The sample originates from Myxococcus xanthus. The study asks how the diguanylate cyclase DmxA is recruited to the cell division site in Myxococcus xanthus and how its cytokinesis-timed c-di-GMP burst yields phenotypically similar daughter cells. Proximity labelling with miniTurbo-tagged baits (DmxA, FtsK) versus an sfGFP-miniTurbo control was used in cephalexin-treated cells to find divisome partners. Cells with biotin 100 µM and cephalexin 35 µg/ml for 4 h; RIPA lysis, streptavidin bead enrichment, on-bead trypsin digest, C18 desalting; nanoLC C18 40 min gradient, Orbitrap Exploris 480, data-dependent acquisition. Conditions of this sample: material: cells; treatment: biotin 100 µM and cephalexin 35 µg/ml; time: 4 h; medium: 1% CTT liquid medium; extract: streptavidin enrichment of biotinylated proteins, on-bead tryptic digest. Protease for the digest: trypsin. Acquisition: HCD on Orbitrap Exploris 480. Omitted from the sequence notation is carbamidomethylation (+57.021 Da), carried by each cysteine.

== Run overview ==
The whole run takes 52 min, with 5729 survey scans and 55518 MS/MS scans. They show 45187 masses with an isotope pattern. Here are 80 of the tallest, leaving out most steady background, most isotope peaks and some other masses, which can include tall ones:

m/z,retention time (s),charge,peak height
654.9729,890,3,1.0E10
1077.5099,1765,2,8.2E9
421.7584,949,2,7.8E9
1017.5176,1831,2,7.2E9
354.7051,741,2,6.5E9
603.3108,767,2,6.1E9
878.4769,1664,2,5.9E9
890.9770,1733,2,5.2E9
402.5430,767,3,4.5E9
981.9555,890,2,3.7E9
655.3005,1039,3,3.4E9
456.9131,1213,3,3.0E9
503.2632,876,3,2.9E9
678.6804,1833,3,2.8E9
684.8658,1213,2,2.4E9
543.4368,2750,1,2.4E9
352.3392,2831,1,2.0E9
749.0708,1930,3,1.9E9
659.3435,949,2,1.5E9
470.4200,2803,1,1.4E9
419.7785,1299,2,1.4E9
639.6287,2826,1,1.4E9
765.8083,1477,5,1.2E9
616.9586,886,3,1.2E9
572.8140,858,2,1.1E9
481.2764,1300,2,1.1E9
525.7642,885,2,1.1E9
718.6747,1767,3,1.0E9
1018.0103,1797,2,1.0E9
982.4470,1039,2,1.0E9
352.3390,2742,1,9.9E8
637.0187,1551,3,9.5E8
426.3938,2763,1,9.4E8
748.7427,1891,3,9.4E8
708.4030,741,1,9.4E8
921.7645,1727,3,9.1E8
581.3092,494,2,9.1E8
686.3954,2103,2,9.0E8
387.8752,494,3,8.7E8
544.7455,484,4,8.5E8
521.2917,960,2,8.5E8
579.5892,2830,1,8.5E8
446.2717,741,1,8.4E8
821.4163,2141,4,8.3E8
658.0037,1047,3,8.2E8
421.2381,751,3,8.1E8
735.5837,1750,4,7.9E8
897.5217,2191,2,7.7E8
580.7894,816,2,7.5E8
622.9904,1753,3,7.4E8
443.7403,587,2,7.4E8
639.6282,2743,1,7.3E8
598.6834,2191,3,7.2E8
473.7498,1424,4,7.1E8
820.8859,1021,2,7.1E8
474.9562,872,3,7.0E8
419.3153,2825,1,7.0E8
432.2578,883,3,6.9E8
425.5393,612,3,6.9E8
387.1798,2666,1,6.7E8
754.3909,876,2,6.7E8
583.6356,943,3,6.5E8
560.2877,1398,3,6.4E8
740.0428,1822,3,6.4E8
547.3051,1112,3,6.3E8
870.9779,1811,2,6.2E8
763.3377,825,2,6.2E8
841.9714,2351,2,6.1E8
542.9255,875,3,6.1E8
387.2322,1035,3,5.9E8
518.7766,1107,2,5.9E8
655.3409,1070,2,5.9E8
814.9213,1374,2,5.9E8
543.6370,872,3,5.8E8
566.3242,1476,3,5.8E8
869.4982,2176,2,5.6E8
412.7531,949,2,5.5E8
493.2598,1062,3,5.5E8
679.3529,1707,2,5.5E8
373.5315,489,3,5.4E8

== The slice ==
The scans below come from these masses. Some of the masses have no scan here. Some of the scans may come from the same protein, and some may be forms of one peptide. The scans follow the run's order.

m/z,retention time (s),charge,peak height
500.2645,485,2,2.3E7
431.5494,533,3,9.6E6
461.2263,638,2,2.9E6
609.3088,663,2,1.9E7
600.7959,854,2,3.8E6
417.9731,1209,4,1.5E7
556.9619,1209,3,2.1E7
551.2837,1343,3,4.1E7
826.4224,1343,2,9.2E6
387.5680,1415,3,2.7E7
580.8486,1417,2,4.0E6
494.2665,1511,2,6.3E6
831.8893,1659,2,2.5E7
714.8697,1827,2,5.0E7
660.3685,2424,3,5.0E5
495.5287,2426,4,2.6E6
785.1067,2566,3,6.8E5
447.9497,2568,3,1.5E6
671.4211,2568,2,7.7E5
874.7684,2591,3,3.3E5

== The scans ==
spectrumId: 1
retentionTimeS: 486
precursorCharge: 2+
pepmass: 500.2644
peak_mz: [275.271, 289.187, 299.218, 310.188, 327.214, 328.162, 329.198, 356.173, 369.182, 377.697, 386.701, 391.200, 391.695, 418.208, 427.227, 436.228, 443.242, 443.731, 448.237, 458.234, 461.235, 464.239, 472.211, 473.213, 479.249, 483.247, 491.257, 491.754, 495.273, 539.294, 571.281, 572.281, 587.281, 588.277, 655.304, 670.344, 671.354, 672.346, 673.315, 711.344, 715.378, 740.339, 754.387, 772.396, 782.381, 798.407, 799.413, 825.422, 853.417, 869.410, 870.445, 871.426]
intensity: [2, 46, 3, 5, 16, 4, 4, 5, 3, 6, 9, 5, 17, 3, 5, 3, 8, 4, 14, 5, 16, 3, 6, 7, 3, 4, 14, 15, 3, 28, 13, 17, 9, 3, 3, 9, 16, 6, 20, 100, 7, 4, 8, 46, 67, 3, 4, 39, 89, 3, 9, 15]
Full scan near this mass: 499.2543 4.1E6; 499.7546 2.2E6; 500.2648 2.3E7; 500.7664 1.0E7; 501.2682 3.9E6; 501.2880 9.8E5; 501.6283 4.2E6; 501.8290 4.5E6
Labelled peaks: y3 at 289.19, a3 at 299.22, b3-NH3 at 310.19, b3 at 327.21, b7²⁺ at 356.17, b8²⁺ at 391.70, b9-H2O²⁺ at 418.21, y5 at 461.24, prec-H2O²⁺ at 491.26, prec-NH3²⁺ at 491.75, b5 at 539.29, y7-H2O at 655.30, y7 at 673.32, b7 at 711.34, a8 at 754.39, b8 at 782.38, a9 at 825.42, b9 at 853.42, y9-NH3 at 869.41
Possible sequences:
1. LGRPDGDAAK [0.99]

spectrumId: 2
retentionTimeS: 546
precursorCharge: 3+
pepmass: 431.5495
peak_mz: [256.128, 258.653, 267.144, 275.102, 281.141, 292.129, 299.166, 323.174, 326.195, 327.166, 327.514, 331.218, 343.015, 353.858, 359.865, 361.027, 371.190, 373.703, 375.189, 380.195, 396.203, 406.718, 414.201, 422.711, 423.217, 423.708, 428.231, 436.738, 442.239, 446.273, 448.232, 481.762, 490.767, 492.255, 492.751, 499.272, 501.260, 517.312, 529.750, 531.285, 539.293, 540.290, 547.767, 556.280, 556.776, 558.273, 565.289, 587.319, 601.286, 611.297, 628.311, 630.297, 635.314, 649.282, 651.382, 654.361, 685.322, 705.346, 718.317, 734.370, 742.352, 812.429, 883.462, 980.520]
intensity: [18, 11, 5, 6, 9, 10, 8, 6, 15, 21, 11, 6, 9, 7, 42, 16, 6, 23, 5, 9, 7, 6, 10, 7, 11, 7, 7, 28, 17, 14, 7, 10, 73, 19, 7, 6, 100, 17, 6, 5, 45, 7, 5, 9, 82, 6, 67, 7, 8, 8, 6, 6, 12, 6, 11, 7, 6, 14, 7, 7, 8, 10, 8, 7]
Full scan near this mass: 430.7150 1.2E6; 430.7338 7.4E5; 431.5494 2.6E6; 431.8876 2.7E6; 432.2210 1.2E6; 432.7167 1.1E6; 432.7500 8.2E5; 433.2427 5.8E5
Labelled peaks: y4²⁺ at 258.65, b2-NH3 at 275.10, b2 at 292.13, y5²⁺ at 323.17, y2 at 331.22, y6-H2O²⁺ at 371.19, y6²⁺ at 380.20, y3-NH3 at 428.23, y7²⁺ at 436.74, y8-H2O²⁺ at 492.26, y8-NH3²⁺ at 492.75, y4-NH3 at 499.27, y8²⁺ at 501.26, y9-H2O²⁺ at 556.28, y9-NH3²⁺ at 556.78, y9²⁺ at 565.29, y5-NH3 at 628.31, y6-NH3 at 742.35
Possible sequences:
1. YQELNEANRR [0.99]

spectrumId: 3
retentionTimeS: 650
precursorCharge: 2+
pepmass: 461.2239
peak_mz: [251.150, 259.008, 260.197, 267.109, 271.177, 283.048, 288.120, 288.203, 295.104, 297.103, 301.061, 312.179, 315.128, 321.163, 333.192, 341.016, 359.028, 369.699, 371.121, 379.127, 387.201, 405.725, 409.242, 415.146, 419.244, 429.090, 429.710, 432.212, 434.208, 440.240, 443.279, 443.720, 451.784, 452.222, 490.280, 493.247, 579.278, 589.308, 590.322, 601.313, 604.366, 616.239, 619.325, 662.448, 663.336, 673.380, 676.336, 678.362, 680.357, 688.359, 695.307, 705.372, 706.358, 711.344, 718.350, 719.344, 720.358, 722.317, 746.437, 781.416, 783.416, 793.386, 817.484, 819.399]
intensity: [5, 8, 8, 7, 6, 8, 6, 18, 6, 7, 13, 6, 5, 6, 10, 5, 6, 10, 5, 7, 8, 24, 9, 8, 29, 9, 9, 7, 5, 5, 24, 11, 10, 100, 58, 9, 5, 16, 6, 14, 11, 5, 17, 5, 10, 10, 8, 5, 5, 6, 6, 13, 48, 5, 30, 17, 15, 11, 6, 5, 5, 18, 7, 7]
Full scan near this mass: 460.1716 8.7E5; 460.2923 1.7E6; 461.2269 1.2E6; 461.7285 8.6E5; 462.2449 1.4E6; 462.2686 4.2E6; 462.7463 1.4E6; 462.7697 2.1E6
Labelled peaks: y2-NH3 at 271.18, int SEA at 288.12, y2 at 288.20, b4-NH3 at 415.15, y3 at 419.24, prec-H2O²⁺ at 452.22, y4 at 490.28, y5-H2O at 601.31, b6-H2O at 616.24, y5 at 619.33, y6 at 706.36, y7 at 793.39
Possible sequences:
1. QSSEAMIR [0.90]

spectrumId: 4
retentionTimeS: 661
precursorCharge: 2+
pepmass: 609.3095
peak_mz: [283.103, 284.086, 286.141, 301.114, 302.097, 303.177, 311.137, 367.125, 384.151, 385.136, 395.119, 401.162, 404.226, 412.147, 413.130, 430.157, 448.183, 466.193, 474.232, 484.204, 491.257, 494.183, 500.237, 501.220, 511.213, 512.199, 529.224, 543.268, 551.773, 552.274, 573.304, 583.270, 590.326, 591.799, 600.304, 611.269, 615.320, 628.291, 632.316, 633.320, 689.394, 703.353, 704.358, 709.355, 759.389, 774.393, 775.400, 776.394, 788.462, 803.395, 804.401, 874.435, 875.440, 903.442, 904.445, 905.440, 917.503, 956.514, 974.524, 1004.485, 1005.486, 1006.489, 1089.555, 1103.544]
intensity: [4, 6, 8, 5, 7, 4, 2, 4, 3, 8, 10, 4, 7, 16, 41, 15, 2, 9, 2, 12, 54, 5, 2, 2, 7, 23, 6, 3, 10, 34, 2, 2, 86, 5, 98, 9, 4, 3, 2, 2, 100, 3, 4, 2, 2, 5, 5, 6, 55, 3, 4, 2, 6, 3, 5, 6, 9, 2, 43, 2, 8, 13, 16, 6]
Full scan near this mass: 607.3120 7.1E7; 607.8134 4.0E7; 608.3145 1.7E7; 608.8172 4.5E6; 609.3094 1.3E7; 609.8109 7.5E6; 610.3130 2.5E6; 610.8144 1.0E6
Labelled peaks: b3-H2O at 283.10, b3-NH3 at 284.09, int GEV at 286.14, b3 at 301.11, int DGE at 302.10, y2 at 303.18, y3 at 404.23, b4-H2O at 412.15, b4-NH3 at 413.13, b4 at 430.16, y4-NH3 at 474.23, y4 at 491.26, b5-H2O at 511.21, b5-NH3 at 512.20, b5 at 529.22, y5-NH3 at 573.30, y5 at 590.33, prec-H2O²⁺ at 600.30, b6-NH3 at 611.27, b6 at 628.29, y6 at 689.39, b7-H2O at 709.36, y7 at 788.46, y8 at 917.50, y9-H2O at 956.51, y9 at 974.52, y10 at 1089.56
Possible sequences:
1. QDGEVVVSTQR [0.99]

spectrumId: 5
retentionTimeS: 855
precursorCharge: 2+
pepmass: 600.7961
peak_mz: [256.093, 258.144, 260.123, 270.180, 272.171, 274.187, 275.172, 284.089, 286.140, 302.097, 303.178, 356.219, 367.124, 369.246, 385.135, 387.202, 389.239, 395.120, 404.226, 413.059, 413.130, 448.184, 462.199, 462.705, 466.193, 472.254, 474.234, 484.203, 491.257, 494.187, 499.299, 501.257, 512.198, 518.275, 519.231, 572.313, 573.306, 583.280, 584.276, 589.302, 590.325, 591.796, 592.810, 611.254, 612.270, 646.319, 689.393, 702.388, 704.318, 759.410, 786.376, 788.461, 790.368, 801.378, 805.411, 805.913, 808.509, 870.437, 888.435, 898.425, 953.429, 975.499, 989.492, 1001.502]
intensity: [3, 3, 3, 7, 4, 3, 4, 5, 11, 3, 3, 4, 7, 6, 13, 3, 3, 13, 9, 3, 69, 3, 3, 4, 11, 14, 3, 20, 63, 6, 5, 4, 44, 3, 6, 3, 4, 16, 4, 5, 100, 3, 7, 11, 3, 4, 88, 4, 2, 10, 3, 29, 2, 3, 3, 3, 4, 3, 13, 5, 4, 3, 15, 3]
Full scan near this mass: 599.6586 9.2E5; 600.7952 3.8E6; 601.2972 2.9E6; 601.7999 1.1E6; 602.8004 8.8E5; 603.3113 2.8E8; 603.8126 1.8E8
Against scan 4, the neutral mass is about 17.03 Da lighter. The peaks in common include that scan's y2, y3, y4, y5, y6 and y7. Shifted by that mass: that scan's b3 to 284.09, b4 to 413.13, b5 to 512.20.
Labelled peaks: a3 at 256.09, b3 at 284.09, int GEV at 286.14, int DGE at 302.10, y2 at 303.18, a4 at 385.14, y3-NH3 at 387.20, b4-H2O at 395.12, y3 at 404.23, b4 at 413.13, y4-NH3 at 474.23, a5 at 484.20, y4 at 491.26, b5-H2O at 494.19, b5 at 512.20, y5-H2O at 572.31, y5-NH3 at 573.31, y5 at 590.33, prec-H2O²⁺ at 591.80, y6 at 689.39, y7 at 788.46, b9 at 898.43
Possible sequences:
1. [Gln->pyro-Glu]-QDGEVVVSTQR [0.99]

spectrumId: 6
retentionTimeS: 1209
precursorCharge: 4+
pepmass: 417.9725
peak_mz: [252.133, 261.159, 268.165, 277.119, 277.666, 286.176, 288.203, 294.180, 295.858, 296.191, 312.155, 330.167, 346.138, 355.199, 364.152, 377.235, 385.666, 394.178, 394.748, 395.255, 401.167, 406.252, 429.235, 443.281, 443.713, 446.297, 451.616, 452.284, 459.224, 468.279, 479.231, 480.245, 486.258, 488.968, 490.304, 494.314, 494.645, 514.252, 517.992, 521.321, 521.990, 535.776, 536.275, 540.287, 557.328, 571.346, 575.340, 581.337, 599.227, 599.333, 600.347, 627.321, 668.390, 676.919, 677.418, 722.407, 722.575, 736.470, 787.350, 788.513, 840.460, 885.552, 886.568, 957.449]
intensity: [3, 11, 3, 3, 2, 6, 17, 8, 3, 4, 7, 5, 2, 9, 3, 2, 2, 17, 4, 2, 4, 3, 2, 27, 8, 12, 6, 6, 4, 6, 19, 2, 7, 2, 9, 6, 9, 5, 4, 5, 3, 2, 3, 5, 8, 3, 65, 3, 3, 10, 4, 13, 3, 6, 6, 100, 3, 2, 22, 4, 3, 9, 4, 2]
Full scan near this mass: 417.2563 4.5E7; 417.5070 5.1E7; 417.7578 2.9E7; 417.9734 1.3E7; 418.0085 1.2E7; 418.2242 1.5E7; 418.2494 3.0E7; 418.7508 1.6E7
Labelled peaks: y2 at 288.20, y6-NH3²⁺ at 385.67, y6²⁺ at 394.18, y7²⁺ at 443.71, y8²⁺ at 479.23, b4 at 486.26, y9²⁺ at 535.78, y9²⁺ M+1 at 536.28, y4 at 540.29, a5 at 571.35, b5-H2O at 581.34, b5 at 599.33, y5 at 627.32, y6 at 787.35, y8 at 957.45
Possible sequences:
1. LKDEIIAVCSHDLR [0.99]

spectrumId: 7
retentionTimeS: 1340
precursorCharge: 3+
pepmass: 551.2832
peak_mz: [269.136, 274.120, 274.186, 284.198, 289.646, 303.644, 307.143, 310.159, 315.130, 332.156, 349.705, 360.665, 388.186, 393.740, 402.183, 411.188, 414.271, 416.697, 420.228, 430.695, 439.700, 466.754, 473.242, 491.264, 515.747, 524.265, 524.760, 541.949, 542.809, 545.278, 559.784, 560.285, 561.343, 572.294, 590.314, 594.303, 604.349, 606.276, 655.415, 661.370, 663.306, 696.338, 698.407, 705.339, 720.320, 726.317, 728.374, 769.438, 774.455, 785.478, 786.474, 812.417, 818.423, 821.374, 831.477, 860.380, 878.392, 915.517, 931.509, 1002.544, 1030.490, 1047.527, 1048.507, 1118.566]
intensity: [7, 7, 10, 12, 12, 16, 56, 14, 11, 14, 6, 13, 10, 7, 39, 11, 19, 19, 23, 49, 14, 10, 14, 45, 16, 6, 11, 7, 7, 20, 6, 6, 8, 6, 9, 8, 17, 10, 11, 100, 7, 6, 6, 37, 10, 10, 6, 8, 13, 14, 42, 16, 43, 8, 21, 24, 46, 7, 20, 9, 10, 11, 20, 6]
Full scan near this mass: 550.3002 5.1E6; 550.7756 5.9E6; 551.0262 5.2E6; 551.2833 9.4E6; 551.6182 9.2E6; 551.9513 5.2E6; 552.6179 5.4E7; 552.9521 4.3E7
Labelled peaks: int IC at 274.12, int LGL at 284.20, b4²⁺ at 303.64, y2 at 307.14, b5²⁺ at 332.16, b6²⁺ at 360.67, b7-H2O²⁺ at 402.18, b7²⁺ at 411.19, y3 at 420.23, b8-H2O²⁺ at 430.70, b8²⁺ at 439.70, y4 at 491.26, b10-H2O²⁺ at 515.75, prec-H2O³⁺ at 545.28, b11-H2O²⁺ at 572.29, y5 at 604.35, b4 at 606.28, y6 at 661.37, b5 at 663.31, b6 at 720.32, y7 at 774.46, b7 at 821.37, y8 at 831.48, b8-H2O at 860.38, b8 at 878.39, b10-H2O at 1030.49, b10 at 1048.51
Possible sequences:
1. HGGK[Biotin]GGTGLGLAICK [0.90]

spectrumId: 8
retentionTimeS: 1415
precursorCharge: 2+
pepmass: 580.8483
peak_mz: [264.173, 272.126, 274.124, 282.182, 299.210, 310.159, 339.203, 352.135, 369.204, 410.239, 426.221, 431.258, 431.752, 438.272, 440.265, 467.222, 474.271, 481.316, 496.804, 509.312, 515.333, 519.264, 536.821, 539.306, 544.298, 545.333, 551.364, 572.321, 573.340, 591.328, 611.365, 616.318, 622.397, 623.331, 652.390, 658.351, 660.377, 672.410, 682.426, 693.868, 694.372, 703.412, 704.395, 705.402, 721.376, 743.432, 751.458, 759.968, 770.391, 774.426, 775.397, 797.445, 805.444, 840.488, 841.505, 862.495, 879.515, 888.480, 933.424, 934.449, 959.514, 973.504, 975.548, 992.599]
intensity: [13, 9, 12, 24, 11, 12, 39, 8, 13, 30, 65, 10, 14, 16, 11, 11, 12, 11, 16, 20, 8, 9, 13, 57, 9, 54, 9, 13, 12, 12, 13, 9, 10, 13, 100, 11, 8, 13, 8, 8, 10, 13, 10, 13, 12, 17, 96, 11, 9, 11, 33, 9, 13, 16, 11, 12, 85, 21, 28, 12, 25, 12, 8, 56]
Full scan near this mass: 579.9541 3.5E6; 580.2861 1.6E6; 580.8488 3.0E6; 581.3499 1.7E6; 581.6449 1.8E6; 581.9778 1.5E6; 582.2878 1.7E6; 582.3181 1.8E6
Labelled peaks: b3-H2O at 264.17, b3 at 282.18, int PLQ at 339.20, y3 at 369.20, b4 at 410.24, y4 at 426.22, y8-NH3²⁺ at 431.75, int PLQV at 438.27, y8²⁺ at 440.27, a5 at 481.32, y9²⁺ at 496.80, b5 at 509.31, y10-NH3²⁺ at 536.82, y5 at 539.31, y10²⁺ at 545.33, b6 at 622.40, y6 at 652.39, y7 at 751.46, y8-NH3 at 862.50, y8 at 879.52, y9 at 992.60
Possible sequences:
1. APLQVLLGHGR [0.99]

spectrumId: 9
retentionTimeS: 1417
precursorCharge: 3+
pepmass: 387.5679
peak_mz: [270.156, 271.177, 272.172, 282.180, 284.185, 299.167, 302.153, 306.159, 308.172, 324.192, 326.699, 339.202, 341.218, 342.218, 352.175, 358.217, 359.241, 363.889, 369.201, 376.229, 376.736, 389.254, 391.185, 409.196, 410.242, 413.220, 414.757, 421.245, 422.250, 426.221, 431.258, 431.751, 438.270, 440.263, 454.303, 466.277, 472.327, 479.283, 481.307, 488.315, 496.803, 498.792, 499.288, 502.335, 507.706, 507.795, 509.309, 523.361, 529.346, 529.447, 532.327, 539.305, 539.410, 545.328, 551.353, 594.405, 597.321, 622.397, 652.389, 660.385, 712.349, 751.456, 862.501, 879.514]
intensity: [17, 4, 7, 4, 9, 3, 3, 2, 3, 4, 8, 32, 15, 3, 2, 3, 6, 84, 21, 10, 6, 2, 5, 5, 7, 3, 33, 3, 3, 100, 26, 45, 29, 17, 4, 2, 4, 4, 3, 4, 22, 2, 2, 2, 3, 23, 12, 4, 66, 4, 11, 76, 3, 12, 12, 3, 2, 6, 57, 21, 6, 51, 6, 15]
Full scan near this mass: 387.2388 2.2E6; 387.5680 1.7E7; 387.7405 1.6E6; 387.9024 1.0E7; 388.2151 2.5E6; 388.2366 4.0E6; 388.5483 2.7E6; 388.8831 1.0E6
Same neutral mass as scan 8, in a different charge state and at about the same time. The peaks in common include scan 8's y4, y5, y6, y7, y8, y8²⁺, y9²⁺ and y10²⁺.
Labelled peaks: y5²⁺ at 270.16, b3 at 282.18, int LGH at 308.17, y6²⁺ at 326.70, int PLQ at 339.20, int LQV at 341.22, y3-NH3 at 352.18, y10³⁺ at 363.89, y3 at 369.20, y7²⁺ at 376.23, y4-NH3 at 409.20, b4 at 410.24, y4 at 426.22, y8-NH3²⁺ at 431.75, int PLQV at 438.27, y8²⁺ at 440.26, int LQVL at 454.30, y9²⁺ at 496.80, b5 at 509.31, y5 at 539.31, y10²⁺ at 545.33, int PLQVL at 551.35, b6 at 622.40, y6 at 652.39, y7 at 751.46, y8-NH3 at 862.50, y8 at 879.51
Possible sequences:
1. APLQVLLGHGR [0.99]
Likely co-fragmented peptide: LMGLALR, 2+, precursor 387.24. Ions: b3 at 302.15, y3 at 359.24, y4 at 472.33, y5 at 529.35, y6 at 660.39

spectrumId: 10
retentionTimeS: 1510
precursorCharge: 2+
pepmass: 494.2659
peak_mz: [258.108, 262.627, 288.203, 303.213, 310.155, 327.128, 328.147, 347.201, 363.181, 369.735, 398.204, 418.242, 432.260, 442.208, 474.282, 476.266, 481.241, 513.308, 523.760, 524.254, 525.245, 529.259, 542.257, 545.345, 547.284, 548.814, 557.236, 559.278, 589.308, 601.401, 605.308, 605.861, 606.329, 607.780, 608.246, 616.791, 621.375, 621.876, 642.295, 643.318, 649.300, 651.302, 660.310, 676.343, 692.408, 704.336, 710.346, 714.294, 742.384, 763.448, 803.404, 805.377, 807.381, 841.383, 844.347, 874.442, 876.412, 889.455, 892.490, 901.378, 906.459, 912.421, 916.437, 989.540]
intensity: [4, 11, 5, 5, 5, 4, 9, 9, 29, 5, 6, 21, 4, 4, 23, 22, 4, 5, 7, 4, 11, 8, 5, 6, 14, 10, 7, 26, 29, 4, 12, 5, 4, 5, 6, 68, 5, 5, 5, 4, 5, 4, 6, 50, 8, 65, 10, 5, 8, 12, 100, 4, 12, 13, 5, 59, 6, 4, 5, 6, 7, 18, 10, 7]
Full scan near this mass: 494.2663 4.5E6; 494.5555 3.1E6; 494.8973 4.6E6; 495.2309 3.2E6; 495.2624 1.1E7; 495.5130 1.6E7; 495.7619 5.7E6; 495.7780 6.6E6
Labelled peaks: y2 at 288.20, y3 at 474.28, y4 at 589.31, y5 at 704.34, y6 at 803.40, y7 at 874.44
Possible sequences:
1. LAVDDWIR [0.99]
Likely co-fragmented peptide: NAFTHAMYEAATR, 3+, precursor 494.90. Ions: y3 at 347.20, y4 at 418.24, y5 at 547.28, b6 at 642.30, y6 at 710.35, y7 at 841.38, y8 at 912.42

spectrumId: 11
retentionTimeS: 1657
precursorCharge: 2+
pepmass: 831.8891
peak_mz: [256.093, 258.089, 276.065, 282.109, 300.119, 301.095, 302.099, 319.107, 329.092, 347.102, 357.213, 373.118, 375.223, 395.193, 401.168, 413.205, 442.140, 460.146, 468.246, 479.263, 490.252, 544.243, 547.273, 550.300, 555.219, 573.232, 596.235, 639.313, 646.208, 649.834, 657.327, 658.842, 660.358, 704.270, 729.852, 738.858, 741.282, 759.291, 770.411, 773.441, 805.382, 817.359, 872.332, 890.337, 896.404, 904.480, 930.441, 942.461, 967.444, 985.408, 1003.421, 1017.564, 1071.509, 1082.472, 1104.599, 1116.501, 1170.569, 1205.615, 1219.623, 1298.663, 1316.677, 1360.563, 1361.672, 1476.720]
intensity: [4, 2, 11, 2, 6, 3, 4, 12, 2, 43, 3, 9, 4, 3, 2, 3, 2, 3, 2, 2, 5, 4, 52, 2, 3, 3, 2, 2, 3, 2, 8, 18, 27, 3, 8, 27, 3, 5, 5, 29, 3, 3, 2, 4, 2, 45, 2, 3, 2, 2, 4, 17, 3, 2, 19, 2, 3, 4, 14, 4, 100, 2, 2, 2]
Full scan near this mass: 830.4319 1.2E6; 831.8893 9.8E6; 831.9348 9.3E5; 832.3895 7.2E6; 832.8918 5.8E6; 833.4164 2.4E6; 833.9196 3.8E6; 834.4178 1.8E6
Labelled peaks: int CP at 258.09, int DC at 276.07, int PDS-H2O at 282.11, int PDS at 300.12, int GDE at 302.10, a3 at 319.11, b3-H2O at 329.09, b3 at 347.10, y3-H2O at 357.21, int DCP at 373.12, y3 at 375.22, int GDEV at 401.17, int PDSL at 413.21, int CPDS at 460.15, y4 at 490.25, int PDSLM at 544.24, y5 at 547.27, b6 at 646.21, y12-H2O²⁺ at 649.83, int PDSLML at 657.33, y12²⁺ at 658.84, y6 at 660.36, y13-H2O²⁺ at 729.85, y13²⁺ at 738.86, b7-H2O at 741.28, b7 at 759.29, y7 at 773.44, b8-H2O at 872.33, b8 at 890.34, y8 at 904.48, b9-H2O at 985.41, b9 at 1003.42, y9 at 1017.56, y10 at 1104.60, b10 at 1116.50, y11 at 1219.62, y12-H2O at 1298.66, y12 at 1316.68, y13 at 1476.72
Possible sequences:
1. ADCPDSLMLIGDEVK [0.99]

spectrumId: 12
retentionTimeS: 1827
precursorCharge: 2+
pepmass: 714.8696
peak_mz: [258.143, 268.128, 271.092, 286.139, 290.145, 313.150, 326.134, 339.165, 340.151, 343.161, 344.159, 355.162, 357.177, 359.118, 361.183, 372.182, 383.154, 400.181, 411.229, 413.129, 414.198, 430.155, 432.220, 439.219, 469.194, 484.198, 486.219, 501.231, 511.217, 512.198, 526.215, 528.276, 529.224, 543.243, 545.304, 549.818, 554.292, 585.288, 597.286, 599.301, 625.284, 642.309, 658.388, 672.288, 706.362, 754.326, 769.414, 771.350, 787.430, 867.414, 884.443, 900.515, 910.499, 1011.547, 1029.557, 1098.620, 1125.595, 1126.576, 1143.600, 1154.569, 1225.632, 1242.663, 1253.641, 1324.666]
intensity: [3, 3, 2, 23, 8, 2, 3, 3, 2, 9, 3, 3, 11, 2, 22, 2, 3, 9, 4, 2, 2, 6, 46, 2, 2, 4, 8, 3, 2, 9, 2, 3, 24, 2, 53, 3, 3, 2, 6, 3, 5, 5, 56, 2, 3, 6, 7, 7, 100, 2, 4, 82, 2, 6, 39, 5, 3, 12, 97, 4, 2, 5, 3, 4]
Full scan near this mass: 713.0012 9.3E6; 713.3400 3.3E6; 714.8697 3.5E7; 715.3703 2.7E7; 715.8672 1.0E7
Labelled peaks: a3 at 258.14, b3-H2O at 268.13, b3 at 286.14, y2 at 290.15, int NEL-H2O at 339.17, int VNE at 343.16, y3-NH3 at 344.16, int NEL at 357.18, y3 at 361.18, b4-NH3 at 383.15, b4 at 400.18, int AVNE at 414.20, y4 at 432.22, int NELE at 486.22, a5 at 501.23, b5-H2O at 511.22, b5-NH3 at 512.20, y5-NH3 at 528.28, b5 at 529.22, y5 at 545.30, b6-NH3 at 625.28, b6 at 642.31, y6 at 658.39, prec-NH3²⁺ at 706.36, b7-NH3 at 754.33, y7-H2O at 769.41, b7 at 771.35, y7 at 787.43, b8-NH3 at 867.41, b8 at 884.44, y8 at 900.52, y9-H2O at 1011.55, y9 at 1029.56, y10-H2O at 1125.60, y10-NH3 at 1126.58, y10 at 1143.60, y11-NH3 at 1225.63, y11 at 1242.66
Possible sequences:
1. DAVNELEILAADR [0.99]

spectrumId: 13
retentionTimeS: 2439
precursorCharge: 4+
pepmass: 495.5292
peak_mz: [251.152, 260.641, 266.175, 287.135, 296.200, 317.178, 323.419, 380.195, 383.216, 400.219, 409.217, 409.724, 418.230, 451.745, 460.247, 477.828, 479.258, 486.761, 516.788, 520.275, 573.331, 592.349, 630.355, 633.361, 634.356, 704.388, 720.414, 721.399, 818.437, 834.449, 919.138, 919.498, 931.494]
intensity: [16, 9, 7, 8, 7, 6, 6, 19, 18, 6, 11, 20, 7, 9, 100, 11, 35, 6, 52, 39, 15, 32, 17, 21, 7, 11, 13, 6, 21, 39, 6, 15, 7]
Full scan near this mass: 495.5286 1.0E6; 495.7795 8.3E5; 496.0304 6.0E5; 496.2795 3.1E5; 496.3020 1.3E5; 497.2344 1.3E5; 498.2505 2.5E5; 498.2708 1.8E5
Labelled peaks: b2 at 251.15, y4²⁺ at 260.64, int TNA at 287.14, y5²⁺ at 317.18, b3 at 380.20, y3 at 383.22, int ITNA at 400.22, b7-NH3²⁺ at 409.22, y7²⁺ at 409.72, y8²⁺ at 460.25, b4 at 479.26, y9²⁺ at 516.79, y4 at 520.28, y10²⁺ at 573.33, b5 at 592.35, y11²⁺ at 630.36, y5 at 633.36, y6 at 704.39, b6 at 720.41, b13-H2O²⁺ at 721.40, y7 at 818.44, b7 at 834.45, y8 at 919.50
Possible sequences:
1. LHEVLQNLITNAIHHAR [0.99]

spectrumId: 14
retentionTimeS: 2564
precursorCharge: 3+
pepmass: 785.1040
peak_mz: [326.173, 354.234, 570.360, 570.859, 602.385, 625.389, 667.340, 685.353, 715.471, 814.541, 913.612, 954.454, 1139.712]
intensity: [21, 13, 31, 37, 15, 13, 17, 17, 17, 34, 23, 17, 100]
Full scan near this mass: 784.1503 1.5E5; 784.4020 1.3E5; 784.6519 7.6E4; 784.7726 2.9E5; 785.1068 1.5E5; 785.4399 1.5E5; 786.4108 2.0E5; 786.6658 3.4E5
Labelled peaks: int PEV at 326.17, y11²⁺ at 570.36, y11²⁺ M+1 at 570.86, y6 at 602.39, y12-H2O²⁺ at 625.39, b7-H2O at 667.34, b7 at 685.35, y7 at 715.47, y8 at 814.54, y9 at 913.61, b10-H2O at 954.45, y11 at 1139.71
Possible sequences:
1. ESGLAQVADTLQPEVVLLAVTAK at M+1 [0.85]

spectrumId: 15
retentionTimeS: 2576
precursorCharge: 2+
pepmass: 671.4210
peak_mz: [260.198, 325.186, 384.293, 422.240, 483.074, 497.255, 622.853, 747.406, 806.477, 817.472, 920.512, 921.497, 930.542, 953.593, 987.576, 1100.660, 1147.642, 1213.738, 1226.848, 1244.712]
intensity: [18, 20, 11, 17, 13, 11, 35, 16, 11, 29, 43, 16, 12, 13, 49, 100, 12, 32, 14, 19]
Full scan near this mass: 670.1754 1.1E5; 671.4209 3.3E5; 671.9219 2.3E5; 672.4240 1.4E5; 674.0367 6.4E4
Labelled peaks: y7 at 817.47, y8 at 930.54, b9 at 953.59, y9 at 987.58, y10 at 1100.66, y11 at 1213.74
Possible sequences:
1. KILGLVESLLEK [0.99]

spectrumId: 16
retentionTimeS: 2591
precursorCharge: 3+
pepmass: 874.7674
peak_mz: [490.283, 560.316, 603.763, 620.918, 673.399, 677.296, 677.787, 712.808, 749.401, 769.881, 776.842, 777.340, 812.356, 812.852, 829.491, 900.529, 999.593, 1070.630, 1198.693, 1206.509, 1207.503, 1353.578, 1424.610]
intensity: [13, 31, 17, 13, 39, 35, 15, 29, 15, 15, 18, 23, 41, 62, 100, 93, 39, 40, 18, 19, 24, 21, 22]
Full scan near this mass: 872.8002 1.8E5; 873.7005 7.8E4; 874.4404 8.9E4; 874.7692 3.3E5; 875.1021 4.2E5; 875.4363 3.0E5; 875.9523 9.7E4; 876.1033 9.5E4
Labelled peaks: y5 at 560.32, b11²⁺ at 603.76, y6 at 673.40, b12²⁺ at 677.30, b13²⁺ at 712.81, b14²⁺ at 776.84, b14²⁺ M+1 at 777.34, b15²⁺ at 812.36, b15²⁺ M+1 at 812.85, y8 at 829.49, y9 at 900.53, y10 at 999.59, y11 at 1070.63, y12 at 1198.69, b11 at 1206.51, b11 M+1 at 1207.50, b12 at 1353.58, b13 at 1424.61
Possible sequences:
1. ADASFGRDEQEFAQAVAGVLANSIR [0.90]

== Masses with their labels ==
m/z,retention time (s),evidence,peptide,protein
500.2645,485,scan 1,LGRPDGDAAK,histidine kinase (Q1D3G7)
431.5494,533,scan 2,YQELNEANRR,histidine kinase (Q1D3G7)
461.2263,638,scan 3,QSSEAMIR,histidine kinase (Q1D3G7)
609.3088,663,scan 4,QDGEVVVSTQR,histidine kinase (Q1D3G7)
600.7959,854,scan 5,[Gln->pyro-Glu]-QDGEVVVSTQR,histidine kinase (Q1D3G7)
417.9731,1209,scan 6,LKDEIIAVCSHDLR,histidine kinase (Q1D3G7)
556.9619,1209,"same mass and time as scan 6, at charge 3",LKDEIIAVCSHDLR,histidine kinase (Q1D3G7)
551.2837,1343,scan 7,HGGK[Biotin]GGTGLGLAICK,histidine kinase (Q1D3G7)
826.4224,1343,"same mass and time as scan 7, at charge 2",HGGK[Biotin]GGTGLGLAICK,histidine kinase (Q1D3G7)
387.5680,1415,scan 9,APLQVLLGHGR,histidine kinase (Q1D3G7)
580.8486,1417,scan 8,APLQVLLGHGR,histidine kinase (Q1D3G7)
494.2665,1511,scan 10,LAVDDWIR,histidine kinase (Q1D3G7)
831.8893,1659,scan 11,ADCPDSLMLIGDEVK,histidine kinase (Q1D3G7)
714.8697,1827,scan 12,DAVNELEILAADR,histidine kinase (Q1D3G7)
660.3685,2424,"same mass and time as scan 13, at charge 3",LHEVLQNLITNAIHHAR,histidine kinase (Q1D3G7)
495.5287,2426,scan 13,LHEVLQNLITNAIHHAR,histidine kinase (Q1D3G7)
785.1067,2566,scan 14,ESGLAQVADTLQPEVVLLAVTAK at M+1,histidine kinase (Q1D3G7)
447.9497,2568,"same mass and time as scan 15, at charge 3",KILGLVESLLEK,histidine kinase (Q1D3G7)
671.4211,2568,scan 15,KILGLVESLLEK,histidine kinase (Q1D3G7)
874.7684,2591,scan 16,ADASFGRDEQEFAQAVAGVLANSIR,histidine kinase (Q1D3G7)

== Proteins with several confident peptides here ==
- Scans 1, 2, 3, 4, 5, 6, 7, 8, 9, 10, 11, 12, 13, 14, 15 and 16: 14 peptides of histidine kinase (MXAN_4640, Q1D3G7). These scans cover residues 38-60, 96-103, 263-287, 310-319, 326-350, 363-370, 374-385, 408-420, 426-478 and 502-516 of its 836 residues.